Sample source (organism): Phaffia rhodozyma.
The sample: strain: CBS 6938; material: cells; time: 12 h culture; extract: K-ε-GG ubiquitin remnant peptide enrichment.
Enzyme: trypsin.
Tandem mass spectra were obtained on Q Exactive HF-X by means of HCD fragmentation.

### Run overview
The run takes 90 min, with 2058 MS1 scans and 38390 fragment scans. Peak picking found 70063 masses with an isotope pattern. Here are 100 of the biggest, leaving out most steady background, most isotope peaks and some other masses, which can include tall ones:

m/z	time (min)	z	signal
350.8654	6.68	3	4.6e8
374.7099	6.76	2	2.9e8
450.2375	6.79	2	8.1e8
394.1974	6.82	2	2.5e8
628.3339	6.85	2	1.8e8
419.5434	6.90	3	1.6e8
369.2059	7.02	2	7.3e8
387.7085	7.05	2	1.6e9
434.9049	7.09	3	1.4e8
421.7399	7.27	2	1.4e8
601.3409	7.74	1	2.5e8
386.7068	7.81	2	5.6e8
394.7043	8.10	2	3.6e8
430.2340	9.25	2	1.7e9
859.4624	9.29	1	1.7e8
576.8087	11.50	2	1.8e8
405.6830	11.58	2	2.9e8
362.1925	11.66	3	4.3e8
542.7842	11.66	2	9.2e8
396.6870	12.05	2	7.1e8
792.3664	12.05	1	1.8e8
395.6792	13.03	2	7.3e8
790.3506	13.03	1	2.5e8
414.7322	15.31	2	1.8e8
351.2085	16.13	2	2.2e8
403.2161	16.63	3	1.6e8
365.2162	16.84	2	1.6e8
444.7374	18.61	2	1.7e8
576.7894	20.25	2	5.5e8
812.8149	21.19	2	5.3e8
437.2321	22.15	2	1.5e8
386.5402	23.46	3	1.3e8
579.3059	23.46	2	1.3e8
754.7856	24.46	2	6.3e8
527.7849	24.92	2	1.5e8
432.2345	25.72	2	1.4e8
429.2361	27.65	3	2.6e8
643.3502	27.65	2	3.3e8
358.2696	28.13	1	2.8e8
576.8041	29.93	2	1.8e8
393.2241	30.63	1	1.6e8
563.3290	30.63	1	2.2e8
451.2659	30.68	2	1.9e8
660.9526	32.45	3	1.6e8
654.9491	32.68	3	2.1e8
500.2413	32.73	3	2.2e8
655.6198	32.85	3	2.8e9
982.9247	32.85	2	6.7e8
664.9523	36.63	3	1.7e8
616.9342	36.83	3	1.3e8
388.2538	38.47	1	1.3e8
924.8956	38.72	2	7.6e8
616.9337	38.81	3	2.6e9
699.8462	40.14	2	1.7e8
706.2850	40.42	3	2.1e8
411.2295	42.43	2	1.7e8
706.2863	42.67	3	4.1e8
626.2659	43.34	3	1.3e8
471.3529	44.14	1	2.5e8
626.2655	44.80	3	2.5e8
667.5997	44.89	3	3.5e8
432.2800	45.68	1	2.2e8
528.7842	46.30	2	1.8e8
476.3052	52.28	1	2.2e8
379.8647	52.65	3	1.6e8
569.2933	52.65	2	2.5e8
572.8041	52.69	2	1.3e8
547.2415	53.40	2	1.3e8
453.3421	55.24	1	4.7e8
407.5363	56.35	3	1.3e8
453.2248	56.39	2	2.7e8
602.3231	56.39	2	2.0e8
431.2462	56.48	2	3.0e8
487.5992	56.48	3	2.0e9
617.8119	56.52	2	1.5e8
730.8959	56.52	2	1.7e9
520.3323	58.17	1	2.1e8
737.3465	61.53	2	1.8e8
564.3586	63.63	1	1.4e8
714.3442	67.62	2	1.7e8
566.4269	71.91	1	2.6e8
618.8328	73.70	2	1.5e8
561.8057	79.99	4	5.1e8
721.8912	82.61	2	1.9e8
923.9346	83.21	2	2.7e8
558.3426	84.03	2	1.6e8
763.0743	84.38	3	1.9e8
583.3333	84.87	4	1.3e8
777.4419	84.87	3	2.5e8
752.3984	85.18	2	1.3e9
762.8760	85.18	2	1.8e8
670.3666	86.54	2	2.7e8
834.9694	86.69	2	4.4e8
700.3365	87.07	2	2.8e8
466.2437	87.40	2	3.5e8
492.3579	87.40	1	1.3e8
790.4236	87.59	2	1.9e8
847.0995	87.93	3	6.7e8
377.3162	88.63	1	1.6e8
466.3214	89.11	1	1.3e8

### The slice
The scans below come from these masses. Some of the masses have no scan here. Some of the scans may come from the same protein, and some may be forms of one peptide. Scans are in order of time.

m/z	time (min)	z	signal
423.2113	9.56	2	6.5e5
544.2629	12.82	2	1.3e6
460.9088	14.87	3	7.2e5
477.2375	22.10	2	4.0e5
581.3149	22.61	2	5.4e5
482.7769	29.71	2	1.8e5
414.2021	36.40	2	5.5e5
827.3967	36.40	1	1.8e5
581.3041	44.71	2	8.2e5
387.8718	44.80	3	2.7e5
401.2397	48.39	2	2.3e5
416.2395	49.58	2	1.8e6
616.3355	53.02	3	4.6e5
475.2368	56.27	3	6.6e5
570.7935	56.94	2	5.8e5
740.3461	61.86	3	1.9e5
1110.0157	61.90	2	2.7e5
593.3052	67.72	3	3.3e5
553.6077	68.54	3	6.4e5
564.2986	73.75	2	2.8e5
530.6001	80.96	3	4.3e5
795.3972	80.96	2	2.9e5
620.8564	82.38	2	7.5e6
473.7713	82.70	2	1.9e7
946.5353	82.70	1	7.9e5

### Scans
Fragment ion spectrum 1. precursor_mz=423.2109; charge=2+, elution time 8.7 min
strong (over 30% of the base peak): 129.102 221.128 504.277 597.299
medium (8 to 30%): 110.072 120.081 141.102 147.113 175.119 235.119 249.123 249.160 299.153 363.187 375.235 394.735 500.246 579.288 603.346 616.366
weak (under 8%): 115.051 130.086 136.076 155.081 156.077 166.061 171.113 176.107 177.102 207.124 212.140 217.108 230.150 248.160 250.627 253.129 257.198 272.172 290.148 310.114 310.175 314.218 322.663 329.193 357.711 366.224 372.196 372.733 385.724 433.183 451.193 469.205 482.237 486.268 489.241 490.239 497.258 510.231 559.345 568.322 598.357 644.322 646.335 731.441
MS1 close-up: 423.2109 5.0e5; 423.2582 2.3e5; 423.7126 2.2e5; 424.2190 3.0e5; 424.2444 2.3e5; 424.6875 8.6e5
Leading candidate: TFPHSEK
Match confidence: 0.90
Protein: Delta 12 fatty acid desaturase (A0A0F7SXQ6, Phaffia rhodozyma)
Annotation: 110.07 = H immonium | 120.08 = F immonium | 129.10 = y1-18 | 130.09 = y1-17 | 147.11 = y1 | 207.12 = int(PH-28) | 221.13 = a2 | 235.12 = int(PH) | 249.12 = b2 | 250.63 = y4^2+ | 290.15 = y5-18^2+ | 299.15 = y5^2+ | 363.19 = y3 | 451.19 = int(PHSE) | 482.24 = y4-18 | 500.25 = y4 | 579.29 = y5-18 | 597.30 = y5

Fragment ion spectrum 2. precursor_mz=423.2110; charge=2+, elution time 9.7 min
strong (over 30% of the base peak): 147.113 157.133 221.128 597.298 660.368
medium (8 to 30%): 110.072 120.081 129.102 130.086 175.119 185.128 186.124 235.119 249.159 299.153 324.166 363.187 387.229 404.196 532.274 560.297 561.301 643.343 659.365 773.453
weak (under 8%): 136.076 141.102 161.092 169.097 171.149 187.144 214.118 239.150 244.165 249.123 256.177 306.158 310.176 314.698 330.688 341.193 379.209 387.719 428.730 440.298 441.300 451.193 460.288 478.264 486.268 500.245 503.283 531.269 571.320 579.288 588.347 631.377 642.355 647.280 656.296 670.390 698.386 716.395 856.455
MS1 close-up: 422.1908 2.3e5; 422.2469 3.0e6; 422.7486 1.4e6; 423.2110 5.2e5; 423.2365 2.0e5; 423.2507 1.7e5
The same precursor as scan 1. The peaks in common include that scan's b2, y1, y3, y4, y5 and y5^2+.
Leading candidate: TFPHSEK
Match confidence: 0.95
Protein: Delta 12 fatty acid desaturase (A0A0F7SXQ6, Phaffia rhodozyma)
Annotation: 110.07 = H immonium | 120.08 = F immonium | 129.10 = y1-18 | 130.09 = y1-17 | 147.11 = y1 | 221.13 = a2 | 249.12 = b2 | 299.15 = y5^2+ | 363.19 = y3 | 451.19 = int(PHSE) | 500.25 = y4 | 579.29 = y5-18 | 597.30 = y5

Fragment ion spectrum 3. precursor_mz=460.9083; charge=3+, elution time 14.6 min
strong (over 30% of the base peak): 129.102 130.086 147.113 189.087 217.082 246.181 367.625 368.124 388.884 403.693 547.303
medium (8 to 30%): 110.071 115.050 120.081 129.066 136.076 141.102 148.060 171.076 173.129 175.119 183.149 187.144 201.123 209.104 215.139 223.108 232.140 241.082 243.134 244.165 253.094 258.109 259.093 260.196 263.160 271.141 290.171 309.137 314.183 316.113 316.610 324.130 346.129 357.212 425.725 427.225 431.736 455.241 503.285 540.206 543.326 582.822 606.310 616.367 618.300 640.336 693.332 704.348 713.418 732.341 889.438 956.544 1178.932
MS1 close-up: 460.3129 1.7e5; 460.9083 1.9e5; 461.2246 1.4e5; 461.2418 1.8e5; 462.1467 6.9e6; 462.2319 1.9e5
Leading candidate: TDAHDKPLQEVK
Match confidence: 0.99
Protein: Peptidyl-prolyl cis-trans isomerase (A0A0F7SHF3, Phaffia rhodozyma)
Annotation: 110.07 = H immonium | 129.10 = y1-18 | 130.09 = y1-17 | 147.11 = y1 | 189.09 = a2 | 217.08 = b2 | 246.18 = y2 | 324.13 = int(DAH) | 357.21 = y6^2+ | 388.88 = y10^3+ | 427.23 = y11^3+ | 503.29 = y4 | 540.21 = b5 | 547.30 = y9^2+ | 582.82 = y10^2+ | 616.37 = y5 | 640.34 = y11^2+ | 713.42 = y6 | 956.54 = y8

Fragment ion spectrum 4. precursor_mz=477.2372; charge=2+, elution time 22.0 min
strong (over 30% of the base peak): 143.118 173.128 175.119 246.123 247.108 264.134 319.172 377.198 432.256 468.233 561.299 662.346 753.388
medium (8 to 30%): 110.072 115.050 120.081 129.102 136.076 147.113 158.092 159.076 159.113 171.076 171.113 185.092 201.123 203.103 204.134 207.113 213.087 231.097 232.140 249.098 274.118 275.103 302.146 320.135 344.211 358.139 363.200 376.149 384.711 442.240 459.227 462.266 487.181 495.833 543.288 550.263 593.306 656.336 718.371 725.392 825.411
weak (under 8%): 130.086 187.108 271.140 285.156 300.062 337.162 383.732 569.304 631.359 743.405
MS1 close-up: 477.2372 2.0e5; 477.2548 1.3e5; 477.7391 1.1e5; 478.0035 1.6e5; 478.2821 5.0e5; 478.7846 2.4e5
Leading candidate: QYTEISGR
Match confidence: 0.99
Protein: Vacuolar H-ATPase V1 sector, subunit E (A0A0F7STI7, Phaffia rhodozyma)
Annotation: 136.08 = Y immonium | 158.09 = y1-17 | 175.12 = y1 | 232.14 = y2 | 264.13 = a2 | 274.12 = b2-18 | 275.10 = b2-17 | 302.15 = y3-17 | 319.17 = y3 | 376.15 = b3-17 | 432.26 = y4 | 468.23 = precursor-18^2+ | 543.29 = y5-18 | 561.30 = y5 | 662.35 = y6 | 825.41 = y7

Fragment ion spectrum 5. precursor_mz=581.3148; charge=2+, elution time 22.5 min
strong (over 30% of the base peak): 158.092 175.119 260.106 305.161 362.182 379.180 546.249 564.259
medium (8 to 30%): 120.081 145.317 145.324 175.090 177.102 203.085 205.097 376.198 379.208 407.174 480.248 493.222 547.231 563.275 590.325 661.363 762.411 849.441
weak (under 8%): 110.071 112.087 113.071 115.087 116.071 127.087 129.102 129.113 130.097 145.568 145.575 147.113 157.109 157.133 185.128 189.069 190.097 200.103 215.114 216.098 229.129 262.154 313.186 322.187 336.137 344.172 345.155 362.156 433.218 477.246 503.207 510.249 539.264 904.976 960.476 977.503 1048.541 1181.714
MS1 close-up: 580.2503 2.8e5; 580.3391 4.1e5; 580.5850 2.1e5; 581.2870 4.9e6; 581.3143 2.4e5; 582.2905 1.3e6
Leading candidate: IAQSTALNTSR
Match confidence: 0.99
Protein: Vacuolar H-ATPase V1 sector, subunit E (A0A0F7STI7, Phaffia rhodozyma)
Annotation: 112.09 = R-17 immonium | 129.11 = R immonium | 157.11 = y1-18 | 157.13 = a2 | 158.09 = y1-17 | 175.12 = y1 | 185.13 = b2 | 262.15 = y2 | 313.19 = b3 | 477.25 = y4 | 480.25 = y9-18^2+ | 590.33 = y5 | 661.36 = y6 | 762.41 = y7 | 849.44 = y8 | 960.48 = y9-17 | 977.50 = y9 | 1048.54 = y10

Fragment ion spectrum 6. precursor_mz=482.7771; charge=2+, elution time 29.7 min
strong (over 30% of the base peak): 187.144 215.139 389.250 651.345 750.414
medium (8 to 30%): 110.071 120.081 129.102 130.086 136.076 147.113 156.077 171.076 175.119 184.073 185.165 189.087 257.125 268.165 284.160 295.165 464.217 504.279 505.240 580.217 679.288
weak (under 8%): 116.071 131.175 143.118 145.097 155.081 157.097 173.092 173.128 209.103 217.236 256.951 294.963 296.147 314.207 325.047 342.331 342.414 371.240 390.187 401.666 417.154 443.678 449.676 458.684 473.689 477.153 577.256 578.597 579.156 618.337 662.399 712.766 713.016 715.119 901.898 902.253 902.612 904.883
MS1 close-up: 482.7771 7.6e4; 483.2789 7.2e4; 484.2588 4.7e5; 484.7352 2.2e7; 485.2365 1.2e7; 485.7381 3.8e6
Leading candidate: TLVFDK(gg)K
Match confidence: 0.99
Protein: Uncharacterized protein (A0A0F7SWN0, Phaffia rhodozyma)
Annotation: 120.08 = F immonium | 129.10 = y1-18 | 130.09 = y1-17 | 147.11 = y1 | 187.14 = a2 | 215.14 = b2 | 314.21 = b3 | 371.24 = y2-18 | 389.25 = y2 | 504.28 = y3 | 505.24 = int(FDK(gg)) | 651.35 = y4 | 750.41 = y5

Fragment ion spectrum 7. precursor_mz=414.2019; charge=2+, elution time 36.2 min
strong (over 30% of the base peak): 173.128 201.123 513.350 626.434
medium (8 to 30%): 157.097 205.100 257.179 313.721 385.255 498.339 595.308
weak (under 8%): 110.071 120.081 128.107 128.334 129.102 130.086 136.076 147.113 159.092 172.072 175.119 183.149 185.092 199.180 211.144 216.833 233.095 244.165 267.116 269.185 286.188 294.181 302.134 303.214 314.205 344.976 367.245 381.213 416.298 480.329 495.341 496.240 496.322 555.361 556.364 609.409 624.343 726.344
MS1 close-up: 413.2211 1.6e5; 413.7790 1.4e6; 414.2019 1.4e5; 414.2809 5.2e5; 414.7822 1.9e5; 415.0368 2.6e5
Leading candidate: TMVDSFK
Match confidence: 0.90
Protein: HAT (Half-A-TPR) repeat-containing protein (A0A0F7SX66, Phaffia rhodozyma)
Annotation: 120.08 = F immonium | 129.10 = y1-18 | 130.09 = y1-17 | 147.11 = y1 | 205.10 = a2 | 233.10 = b2 | 294.18 = y2 | 381.21 = y3 | 496.24 = y4 | 595.31 = y5 | 726.34 = y6

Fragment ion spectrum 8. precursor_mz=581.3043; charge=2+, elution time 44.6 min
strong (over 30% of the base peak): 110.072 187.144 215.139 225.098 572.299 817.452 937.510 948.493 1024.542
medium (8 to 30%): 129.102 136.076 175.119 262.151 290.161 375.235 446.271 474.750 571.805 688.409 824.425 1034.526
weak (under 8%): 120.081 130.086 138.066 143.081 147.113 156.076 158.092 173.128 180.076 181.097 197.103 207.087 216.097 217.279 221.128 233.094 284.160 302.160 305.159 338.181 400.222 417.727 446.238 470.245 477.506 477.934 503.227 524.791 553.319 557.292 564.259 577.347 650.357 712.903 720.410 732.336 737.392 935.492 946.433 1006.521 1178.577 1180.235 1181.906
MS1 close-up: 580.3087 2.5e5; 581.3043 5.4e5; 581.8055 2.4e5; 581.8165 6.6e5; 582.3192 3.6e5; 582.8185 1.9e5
Leading candidate: HSLSSFSLQR
Match confidence: 0.99
Protein: HAT (Half-A-TPR) repeat-containing protein (A0A0F7SX66, Phaffia rhodozyma)
Annotation: 110.07 = H immonium | 120.08 = F immonium | 158.09 = y1-17 | 175.12 = y1 | 197.10 = a2 | 207.09 = b2-18 | 225.10 = b2 | 338.18 = b3 | 572.30 = precursor-18^2+ | 650.36 = y5 | 737.39 = y6 | 824.43 = y7 | 937.51 = y8 | 1024.54 = y9

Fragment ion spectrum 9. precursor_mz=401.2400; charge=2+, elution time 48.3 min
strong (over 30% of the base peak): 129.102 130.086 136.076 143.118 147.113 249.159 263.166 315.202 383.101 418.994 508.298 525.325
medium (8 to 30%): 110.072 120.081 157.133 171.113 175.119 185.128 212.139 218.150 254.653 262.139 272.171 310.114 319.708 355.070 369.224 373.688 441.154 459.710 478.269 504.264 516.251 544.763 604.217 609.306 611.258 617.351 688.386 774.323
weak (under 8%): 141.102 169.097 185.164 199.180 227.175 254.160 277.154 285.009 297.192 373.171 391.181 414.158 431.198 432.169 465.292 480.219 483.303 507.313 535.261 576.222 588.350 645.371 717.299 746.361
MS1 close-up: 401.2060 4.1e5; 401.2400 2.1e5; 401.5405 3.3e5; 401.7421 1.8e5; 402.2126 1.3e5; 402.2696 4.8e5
Leading candidate: LALLEDK
Match confidence: 0.90
Protein: Vacuolar H-ATPase V1 sector, subunit E (A0A0F7STI7, Phaffia rhodozyma)
Annotation: 129.10 = y1-18 | 130.09 = y1-17 | 147.11 = y1 | 157.13 = a2 | 185.13 = b2 | 262.14 = y2 | 373.17 = y3-18 | 391.18 = y3 | 504.26 = y4 | 617.35 = y5 | 688.39 = y6
Further peaks fit a co-eluting peptide: LGLGDHMYPAK (3+), giving 171.11 = b2 | 218.15 = y2 | 315.20 = y3 | 478.27 = y4 | 609.31 = y5 | 746.36 = y6

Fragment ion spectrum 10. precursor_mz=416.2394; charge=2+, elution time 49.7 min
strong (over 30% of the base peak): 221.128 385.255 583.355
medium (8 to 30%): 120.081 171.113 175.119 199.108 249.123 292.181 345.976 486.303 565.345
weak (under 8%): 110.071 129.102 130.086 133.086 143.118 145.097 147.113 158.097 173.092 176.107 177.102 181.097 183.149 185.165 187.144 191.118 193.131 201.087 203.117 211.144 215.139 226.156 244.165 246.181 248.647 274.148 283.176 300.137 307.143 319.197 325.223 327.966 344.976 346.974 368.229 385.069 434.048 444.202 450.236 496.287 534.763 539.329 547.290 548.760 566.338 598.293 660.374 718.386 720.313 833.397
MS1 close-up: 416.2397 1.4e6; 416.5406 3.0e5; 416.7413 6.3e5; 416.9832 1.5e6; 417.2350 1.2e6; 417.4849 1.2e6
Leading candidate: TFPTPLR
Match confidence: 0.90
Protein: HAT (Half-A-TPR) repeat-containing protein (A0A0F7SX66, Phaffia rhodozyma)
Annotation: 120.08 = F immonium | 171.11 = int(PT-28) | 175.12 = y1 | 181.10 = int(PT-18) | 183.15 = int(PL-28) | 199.11 = int(PT) | 211.14 = int(PL) | 221.13 = a2 | 249.12 = b2 | 283.18 = y5-18^2+ | 292.18 = y5^2+ | 368.23 = y3-17 | 385.26 = y3 | 486.30 = y4 | 565.35 = y5-18 | 583.36 = y5

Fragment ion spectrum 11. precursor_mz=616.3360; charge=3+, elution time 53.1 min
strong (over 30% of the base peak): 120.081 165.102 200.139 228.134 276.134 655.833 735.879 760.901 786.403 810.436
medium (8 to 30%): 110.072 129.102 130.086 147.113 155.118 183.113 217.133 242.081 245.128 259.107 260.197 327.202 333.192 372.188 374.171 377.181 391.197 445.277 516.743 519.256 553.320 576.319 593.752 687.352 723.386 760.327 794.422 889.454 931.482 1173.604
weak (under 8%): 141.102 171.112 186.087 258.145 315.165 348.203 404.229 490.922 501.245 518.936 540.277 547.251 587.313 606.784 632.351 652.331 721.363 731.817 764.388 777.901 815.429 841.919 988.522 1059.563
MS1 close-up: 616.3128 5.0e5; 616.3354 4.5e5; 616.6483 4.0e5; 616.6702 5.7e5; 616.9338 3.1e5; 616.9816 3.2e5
Leading candidate: NIVPIHNAVNEK(gg)AWK
Match confidence: 0.99
Protein: Holocytochrome c-type synthase (A0A0F7SU69, Phaffia rhodozyma)
Annotation: 110.07 = H immonium | 129.10 = y1-18 | 130.09 = y1-17 | 147.11 = y1 | 200.14 = a2 | 228.13 = b2 | 327.20 = b3 | 333.19 = y2 | 348.20 = int(PIH) | 404.23 = y3 | 632.35 = int(PIHNAV) | 655.83 = y10^2+ | 760.90 = y12^2+ | 810.44 = y13^2+ | 889.45 = y6 | 988.52 = y7 | 1059.56 = y8 | 1173.60 = y9

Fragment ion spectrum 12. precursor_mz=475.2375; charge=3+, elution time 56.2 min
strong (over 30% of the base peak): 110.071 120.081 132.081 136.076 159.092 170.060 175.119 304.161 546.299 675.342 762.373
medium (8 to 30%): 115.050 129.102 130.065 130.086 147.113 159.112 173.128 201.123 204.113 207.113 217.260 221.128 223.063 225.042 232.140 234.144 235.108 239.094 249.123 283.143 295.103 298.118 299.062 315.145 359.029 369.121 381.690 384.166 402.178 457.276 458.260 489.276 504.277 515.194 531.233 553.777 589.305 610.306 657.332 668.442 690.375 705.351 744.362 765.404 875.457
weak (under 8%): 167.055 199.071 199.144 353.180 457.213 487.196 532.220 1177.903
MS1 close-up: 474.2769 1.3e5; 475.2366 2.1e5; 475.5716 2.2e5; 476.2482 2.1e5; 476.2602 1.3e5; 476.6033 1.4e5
Leading candidate: WQSFLSEK(gg)ER
Match confidence: 0.99
Protein: HAT (Half-A-TPR) repeat-containing protein (A0A0F7SX66, Phaffia rhodozyma)
Annotation: 120.08 = F immonium | 159.09 = W immonium | 173.13 = int(LS-28) | 175.12 = y1 | 201.12 = int(LS) | 207.11 = int(SF-28) | 235.11 = int(SF) | 298.12 = b2-17 | 304.16 = y2 | 315.15 = b2 | 381.69 = y5^2+ | 384.17 = b3-18 | 402.18 = b3 | 531.23 = b4-18 | 532.22 = b4-17 | 546.30 = y3 | 610.31 = y9-18^2+ | 657.33 = y4-18 | 675.34 = y4 | 744.36 = y5-18 | 762.37 = y5 | 875.46 = y6

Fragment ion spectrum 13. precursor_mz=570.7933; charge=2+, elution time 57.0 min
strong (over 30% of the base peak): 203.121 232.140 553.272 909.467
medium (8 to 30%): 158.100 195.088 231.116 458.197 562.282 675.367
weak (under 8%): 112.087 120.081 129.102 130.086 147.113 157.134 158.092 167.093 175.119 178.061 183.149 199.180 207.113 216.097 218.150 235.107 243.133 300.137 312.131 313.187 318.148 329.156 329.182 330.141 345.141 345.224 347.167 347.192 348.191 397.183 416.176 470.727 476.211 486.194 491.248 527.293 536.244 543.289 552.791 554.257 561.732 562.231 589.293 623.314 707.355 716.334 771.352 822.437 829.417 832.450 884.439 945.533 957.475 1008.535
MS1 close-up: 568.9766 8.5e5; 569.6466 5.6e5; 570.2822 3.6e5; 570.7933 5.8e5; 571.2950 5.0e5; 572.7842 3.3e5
Leading candidate: MVSFISQEAK isolated at M+1
Match confidence: 0.99
Protein: Vacuolar H-ATPase V1 sector, subunit E (A0A0F7STI7, Phaffia rhodozyma)
Annotation: 120.08 = F immonium | 129.10 = y1-18 | 130.09 = y1-17 | 147.11 = y1 | 203.12 = a2 | 218.15 = y2 | 231.12 = b2 | 300.14 = b3-18 | 318.15 = b3 | 329.18 = y3-18 | 345.14 = int(SQE) | 347.19 = y3 | 348.19 = int(SFI) | 416.18 = int(SQEA) | 562.28 = y5 | 675.37 = y6 | 822.44 = y7 | 909.47 = y8 | 1008.54 = y9

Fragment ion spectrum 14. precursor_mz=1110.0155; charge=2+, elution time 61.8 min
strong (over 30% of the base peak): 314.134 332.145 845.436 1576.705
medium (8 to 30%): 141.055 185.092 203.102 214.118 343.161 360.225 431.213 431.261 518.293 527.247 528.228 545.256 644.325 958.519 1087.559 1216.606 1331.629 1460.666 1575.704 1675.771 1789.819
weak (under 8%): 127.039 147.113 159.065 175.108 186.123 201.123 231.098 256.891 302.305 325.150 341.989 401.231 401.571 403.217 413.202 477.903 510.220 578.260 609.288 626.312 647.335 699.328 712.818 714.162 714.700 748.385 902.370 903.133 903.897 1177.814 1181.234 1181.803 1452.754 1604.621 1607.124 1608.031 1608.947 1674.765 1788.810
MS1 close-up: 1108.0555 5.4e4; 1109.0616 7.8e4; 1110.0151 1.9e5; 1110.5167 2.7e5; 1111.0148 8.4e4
Leading candidate: TTEVNVDEDEELPTESAGGVK
Match confidence: 0.99
Protein: Vacuolar H-ATPase V1 sector, subunit E (A0A0F7STI7, Phaffia rhodozyma)
Annotation: 147.11 = y1 | 175.11 = a2 | 185.09 = b2-18 | 186.12 = int(VN-28) | 203.10 = b2 | 214.12 = int(VN) | 231.10 = int(TE) | 314.13 = b3-18 | 325.15 = int(EVN-18) | 332.15 = b3 | 343.16 = int(EVN) | 360.23 = y4 | 403.22 = a4 | 413.20 = b4-18 | 431.21 = b4 | 431.26 = y5 | 518.29 = y6 | 527.25 = b5-18 | 528.23 = b5-17 | 545.26 = b5 | 626.31 = b6-18 | 644.33 = b6 | 647.34 = y7 | 748.39 = y8 | 845.44 = y9 | 958.52 = y10 | 1087.56 = y11 | 1216.61 = y12 | 1331.63 = y13 | 1460.67 = y14 | 1575.70 = y15 | 1576.71 = y15 M+1 | 1674.77 = y16 | 1675.77 = y16 M+1 | 1788.81 = y17 | 1789.82 = y17 M+1

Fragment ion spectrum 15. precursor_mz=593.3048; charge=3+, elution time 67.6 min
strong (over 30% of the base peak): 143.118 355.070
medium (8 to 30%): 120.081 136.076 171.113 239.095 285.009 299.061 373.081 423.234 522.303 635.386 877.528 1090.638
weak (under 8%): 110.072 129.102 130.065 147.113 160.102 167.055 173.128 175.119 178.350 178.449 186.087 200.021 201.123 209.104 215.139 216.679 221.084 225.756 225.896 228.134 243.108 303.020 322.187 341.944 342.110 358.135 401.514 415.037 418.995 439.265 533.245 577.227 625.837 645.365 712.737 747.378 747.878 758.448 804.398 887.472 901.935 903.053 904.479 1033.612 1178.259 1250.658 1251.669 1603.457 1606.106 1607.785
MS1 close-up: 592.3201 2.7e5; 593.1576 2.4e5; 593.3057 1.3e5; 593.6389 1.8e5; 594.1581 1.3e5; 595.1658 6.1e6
Leading candidate: GLGGQDC(cam)GGVK(gg)LVTFR
Match confidence: 0.99
Protein: Holocytochrome c-type synthase (A0A0F7SU69, Phaffia rhodozyma)
Annotation: 120.08 = F immonium | 143.12 = a2 | 171.11 = b2 | 175.12 = y1 | 228.13 = b3 | 243.11 = int(GGQ) | 322.19 = y2 | 358.14 = int(GGQD) | 423.23 = y3 | 439.27 = y6^2+ | 522.30 = y4 | 625.84 = y10^2+ | 635.39 = y5 | 747.38 = y12^2+ | 747.88 = y12^2+ M+1 | 804.40 = y14^2+ | 877.53 = y6 | 1033.61 = y8 | 1090.64 = y9 | 1250.66 = y10 | 1251.67 = y10 M+1 | 1607.79 = y14

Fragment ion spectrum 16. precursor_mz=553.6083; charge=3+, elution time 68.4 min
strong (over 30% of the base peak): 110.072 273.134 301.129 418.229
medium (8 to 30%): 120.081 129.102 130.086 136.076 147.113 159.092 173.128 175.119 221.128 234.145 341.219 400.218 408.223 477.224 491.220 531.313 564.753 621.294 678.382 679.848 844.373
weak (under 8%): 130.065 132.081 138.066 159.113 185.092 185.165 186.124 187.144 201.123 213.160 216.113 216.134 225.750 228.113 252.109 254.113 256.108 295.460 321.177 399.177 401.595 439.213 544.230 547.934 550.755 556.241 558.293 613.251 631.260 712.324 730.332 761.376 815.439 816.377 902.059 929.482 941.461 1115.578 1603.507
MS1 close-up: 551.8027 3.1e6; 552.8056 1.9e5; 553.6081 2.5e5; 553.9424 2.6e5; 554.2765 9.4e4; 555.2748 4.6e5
Leading candidate: HYGWSVNHFLPSSK
Match confidence: 0.99
Protein: Delta 12 fatty acid desaturase (A0A0F7SXQ6, Phaffia rhodozyma)
Annotation: 110.07 = H immonium | 120.08 = F immonium | 129.10 = y1-18 | 130.09 = y1-17 | 136.08 = Y immonium | 147.11 = y1 | 159.09 = W immonium | 185.09 = int(PS) | 216.13 = y2-18 | 234.15 = y2 | 252.11 = int(NH) | 273.13 = a2 | 301.13 = b2 | 321.18 = y3 | 399.18 = int(NHF) | 400.22 = y4-18 | 408.22 = y7^2+ | 418.23 = y4 | 491.22 = b8^2+ | 531.31 = y5 | 544.23 = b4 | 547.93 = precursor-17^3+ | 556.24 = b9-17^2+ | 558.29 = y10^2+ | 564.75 = b9^2+ | 613.25 = b5-18 | 621.29 = b10^2+ | 631.26 = b5 | 678.38 = y6 | 679.85 = y12^2+ | 712.32 = b6-18 | 730.33 = b6 | 761.38 = y13^2+ | 815.44 = y7 | 816.38 = a7 | 844.37 = b7 | 929.48 = y8 | 1115.58 = y10

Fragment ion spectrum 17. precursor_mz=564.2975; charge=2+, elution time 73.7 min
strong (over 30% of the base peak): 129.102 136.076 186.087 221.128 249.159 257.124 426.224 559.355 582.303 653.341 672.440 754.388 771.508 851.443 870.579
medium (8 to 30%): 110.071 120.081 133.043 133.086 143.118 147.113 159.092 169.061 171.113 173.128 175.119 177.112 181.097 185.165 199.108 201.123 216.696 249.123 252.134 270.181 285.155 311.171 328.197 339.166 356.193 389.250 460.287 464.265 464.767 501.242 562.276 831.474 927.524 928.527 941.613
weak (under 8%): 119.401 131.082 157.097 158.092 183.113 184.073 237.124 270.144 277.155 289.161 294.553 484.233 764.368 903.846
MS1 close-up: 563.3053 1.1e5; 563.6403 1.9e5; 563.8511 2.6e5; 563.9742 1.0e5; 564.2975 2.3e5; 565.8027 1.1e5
Leading candidate: YLPTAPFYR
Match confidence: 0.90
Protein: HAT (Half-A-TPR) repeat-containing protein (A0A0F7SX66, Phaffia rhodozyma)
Annotation: 120.08 = F immonium | 136.08 = Y immonium | 158.09 = y1-17 | 175.12 = y1 | 249.16 = a2 | 252.13 = int(PTA-18) | 270.14 = int(PTA) | 277.16 = b2 | 356.19 = b3-18 | 426.22 = y7^2+ | 582.30 = y4 | 653.34 = y5 | 754.39 = y6 | 851.44 = y7
Further peaks fit a co-eluting peptide: ANAVVLVATIR (2+), giving 186.09 = b2 | 257.12 = b3 | 389.25 = y3 | 460.29 = y4 | 559.36 = y5 | 672.44 = y6 | 771.51 = y7 | 870.58 = y8 | 941.61 = y9

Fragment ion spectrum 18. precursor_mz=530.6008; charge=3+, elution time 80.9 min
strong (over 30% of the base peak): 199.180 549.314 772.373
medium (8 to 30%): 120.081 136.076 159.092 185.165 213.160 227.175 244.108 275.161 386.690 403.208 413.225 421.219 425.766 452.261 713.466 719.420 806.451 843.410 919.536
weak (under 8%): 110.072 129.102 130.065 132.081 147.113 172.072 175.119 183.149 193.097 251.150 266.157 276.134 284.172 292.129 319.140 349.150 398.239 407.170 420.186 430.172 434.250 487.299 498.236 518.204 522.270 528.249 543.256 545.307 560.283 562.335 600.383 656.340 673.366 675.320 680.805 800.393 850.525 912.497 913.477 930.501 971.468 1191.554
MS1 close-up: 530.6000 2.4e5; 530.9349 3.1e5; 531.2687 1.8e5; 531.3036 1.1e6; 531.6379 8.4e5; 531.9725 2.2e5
Leading candidate: VLWGYQAPFDTHR
Match confidence: 0.99
Protein: Holocytochrome c-type synthase (A0A0F7SU69, Phaffia rhodozyma)
Annotation: 110.07 = H immonium | 120.08 = F immonium | 136.08 = Y immonium | 159.09 = W immonium | 175.12 = y1 | 185.17 = a2 | 213.16 = b2 | 349.15 = int(GYQ) | 386.69 = y6^2+ | 407.17 = int(WGY) | 413.23 = y3 | 420.19 = int(GYQA) | 528.25 = y4 | 675.32 = y5 | 680.81 = y11-17^2+ | 772.37 = y6 | 843.41 = y7 | 971.47 = y8 | 1191.55 = y10
Further peaks fit a co-eluting peptide: LLGNFQLSGIPPAHK (3+), giving 147.11 = y1 | 227.18 = b2 | 284.17 = y2 | 398.24 = b4 | 452.26 = y4 | 545.31 = b5 | 549.31 = y5 | 673.37 = b6 | 719.42 = y7 | 806.45 = y8 | 919.54 = y9 | 930.50 = b9

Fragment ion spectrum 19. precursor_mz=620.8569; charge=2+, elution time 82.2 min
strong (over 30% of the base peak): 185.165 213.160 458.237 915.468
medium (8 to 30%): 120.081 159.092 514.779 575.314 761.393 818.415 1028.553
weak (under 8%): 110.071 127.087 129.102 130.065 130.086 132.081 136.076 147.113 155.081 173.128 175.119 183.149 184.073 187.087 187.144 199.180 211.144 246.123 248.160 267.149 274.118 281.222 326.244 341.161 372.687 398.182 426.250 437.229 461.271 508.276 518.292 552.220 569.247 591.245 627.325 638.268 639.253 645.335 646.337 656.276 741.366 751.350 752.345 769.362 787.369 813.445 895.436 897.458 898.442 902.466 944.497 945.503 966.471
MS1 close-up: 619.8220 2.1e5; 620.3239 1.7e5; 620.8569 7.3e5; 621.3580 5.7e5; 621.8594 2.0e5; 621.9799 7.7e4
Leading candidate: VLLPGWGGNSIK
Match confidence: 0.99
Protein: Hsp10-like protein (A0A0F7SR70, Phaffia rhodozyma)
Annotation: 127.09 = int(PG-28) | 129.10 = y1-18 | 130.09 = y1-17 | 147.11 = y1 | 155.08 = int(PG) | 159.09 = W immonium | 183.15 = int(LP-28) | 185.17 = a2 | 211.14 = int(LP) | 213.16 = b2 | 326.24 = b3 | 341.16 = int(PGW) | 372.69 = y7-17^2+ | 398.18 = int(PGWG) | 458.24 = y9^2+ | 461.27 = y4 | 514.78 = y10^2+ | 518.29 = y5 | 569.25 = int(PGWGGN) | 575.31 = y6 | 761.39 = y7 | 818.42 = y8 | 897.46 = y9-18 | 898.44 = y9-17 | 915.47 = y9 | 1028.55 = y10

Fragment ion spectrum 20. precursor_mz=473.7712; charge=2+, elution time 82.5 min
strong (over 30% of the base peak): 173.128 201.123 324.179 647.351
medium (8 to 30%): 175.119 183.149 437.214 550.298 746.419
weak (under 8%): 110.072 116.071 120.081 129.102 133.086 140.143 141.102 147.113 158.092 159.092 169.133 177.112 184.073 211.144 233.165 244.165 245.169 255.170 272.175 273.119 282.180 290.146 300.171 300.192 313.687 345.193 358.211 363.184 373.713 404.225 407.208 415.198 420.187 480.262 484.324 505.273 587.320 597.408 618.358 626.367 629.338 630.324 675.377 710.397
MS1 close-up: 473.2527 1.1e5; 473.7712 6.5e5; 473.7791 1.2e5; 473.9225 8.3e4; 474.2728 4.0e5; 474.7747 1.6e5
Leading candidate: SLVPLFDR
Match confidence: 0.95
Protein: Hsp10-like protein (A0A0F7SR70, Phaffia rhodozyma)
Annotation: 120.08 = F immonium | 158.09 = y1-17 | 173.13 = a2 | 175.12 = y1 | 183.15 = int(PL-28) | 201.12 = b2 | 211.14 = int(PL) | 273.12 = y2-17 | 282.18 = b3-18 | 290.15 = y2 | 300.19 = b3 | 324.18 = y5^2+ | 358.21 = int(PLF) | 373.71 = y6^2+ | 420.19 = y3-17 | 437.21 = y3 | 550.30 = y4 | 629.34 = y5-18 | 630.32 = y5-17 | 647.35 = y5 | 746.42 = y6

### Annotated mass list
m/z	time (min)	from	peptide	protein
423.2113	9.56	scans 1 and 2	TFPHSEK	Delta 12 fatty acid desaturase (A0A0F7SXQ6)
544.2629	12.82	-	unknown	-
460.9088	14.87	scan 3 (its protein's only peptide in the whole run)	TDAHDKPLQEVK	Peptidyl-prolyl cis-trans isomerase (A0A0F7SHF3) (rests on one peptide)
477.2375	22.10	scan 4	QYTEISGR	Vacuolar H-ATPase V1 sector, subunit E (A0A0F7STI7)
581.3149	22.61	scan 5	IAQSTALNTSR	Vacuolar H-ATPase V1 sector, subunit E (A0A0F7STI7)
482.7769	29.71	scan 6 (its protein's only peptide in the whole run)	TLVFDK(gg)K	Uncharacterized protein (A0A0F7SWN0) (rests on one peptide)
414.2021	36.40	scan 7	TMVDSFK	HAT (Half-A-TPR) repeat-containing protein (A0A0F7SX66)
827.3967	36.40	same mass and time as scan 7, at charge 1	TMVDSFK	HAT (Half-A-TPR) repeat-containing protein (A0A0F7SX66)
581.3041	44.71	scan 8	HSLSSFSLQR	HAT (Half-A-TPR) repeat-containing protein (A0A0F7SX66)
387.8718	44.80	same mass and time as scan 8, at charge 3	HSLSSFSLQR	HAT (Half-A-TPR) repeat-containing protein (A0A0F7SX66)
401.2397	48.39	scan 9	LALLEDK	Vacuolar H-ATPase V1 sector, subunit E (A0A0F7STI7)
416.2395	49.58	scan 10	TFPTPLR	HAT (Half-A-TPR) repeat-containing protein (A0A0F7SX66)
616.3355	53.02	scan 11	NIVPIHNAVNEK(gg)AWK	Holocytochrome c-type synthase (A0A0F7SU69)
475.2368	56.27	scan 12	WQSFLSEK(gg)ER	HAT (Half-A-TPR) repeat-containing protein (A0A0F7SX66)
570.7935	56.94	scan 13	MVSFISQEAK isolated at M+1	Vacuolar H-ATPase V1 sector, subunit E (A0A0F7STI7)
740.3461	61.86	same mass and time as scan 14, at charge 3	TTEVNVDEDEELPTESAGGVK	Vacuolar H-ATPase V1 sector, subunit E (A0A0F7STI7)
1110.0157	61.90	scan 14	TTEVNVDEDEELPTESAGGVK	Vacuolar H-ATPase V1 sector, subunit E (A0A0F7STI7)
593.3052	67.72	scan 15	GLGGQDC(cam)GGVK(gg)LVTFR	Holocytochrome c-type synthase (A0A0F7SU69)
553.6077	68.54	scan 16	HYGWSVNHFLPSSK	Delta 12 fatty acid desaturase (A0A0F7SXQ6)
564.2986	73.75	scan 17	YLPTAPFYR	HAT (Half-A-TPR) repeat-containing protein (A0A0F7SX66)
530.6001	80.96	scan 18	VLWGYQAPFDTHR	Holocytochrome c-type synthase (A0A0F7SU69)
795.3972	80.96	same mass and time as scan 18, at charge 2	VLWGYQAPFDTHR	Holocytochrome c-type synthase (A0A0F7SU69)
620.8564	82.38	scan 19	VLLPGWGGNSIK	Hsp10-like protein (A0A0F7SR70)
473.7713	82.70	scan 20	SLVPLFDR	Hsp10-like protein (A0A0F7SR70)
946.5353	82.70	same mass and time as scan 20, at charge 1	SLVPLFDR	Hsp10-like protein (A0A0F7SR70)

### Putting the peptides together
- Scans 1, 2 and 16: 2 peptides of Delta 12 fatty acid desaturase (A0A0F7SXQ6, Phaffia rhodozyma). These scans cover residues 261-274 and 444-450 of its 470 residues.
- Scans 4, 5, 9, 13 and 14: 5 peptides of Vacuolar H-ATPase V1 sector, subunit E (A0A0F7STI7, Phaffia rhodozyma). These scans cover residues 19-28, 74-84, 158-186 and 204-210 of its 230 residues.
- Scans 7, 8, 10, 12 and 17: 5 peptides of HAT (Half-A-TPR) repeat-containing protein (A0A0F7SX66, Phaffia rhodozyma). These scans cover residues 81-90, 251-257, 317-323, 551-559 and 638-647 of its 672 residues.
- Scans 11, 15 and 18: 3 peptides of Holocytochrome c-type synthase (A0A0F7SU69, Phaffia rhodozyma). These scans cover residues 201-215, 223-238 and 253-265 of its 319 residues.
- Scans 19 and 20: 2 peptides of Hsp10-like protein (A0A0F7SR70, Phaffia rhodozyma). These scans cover residues 10-17 and 74-85 of its 105 residues.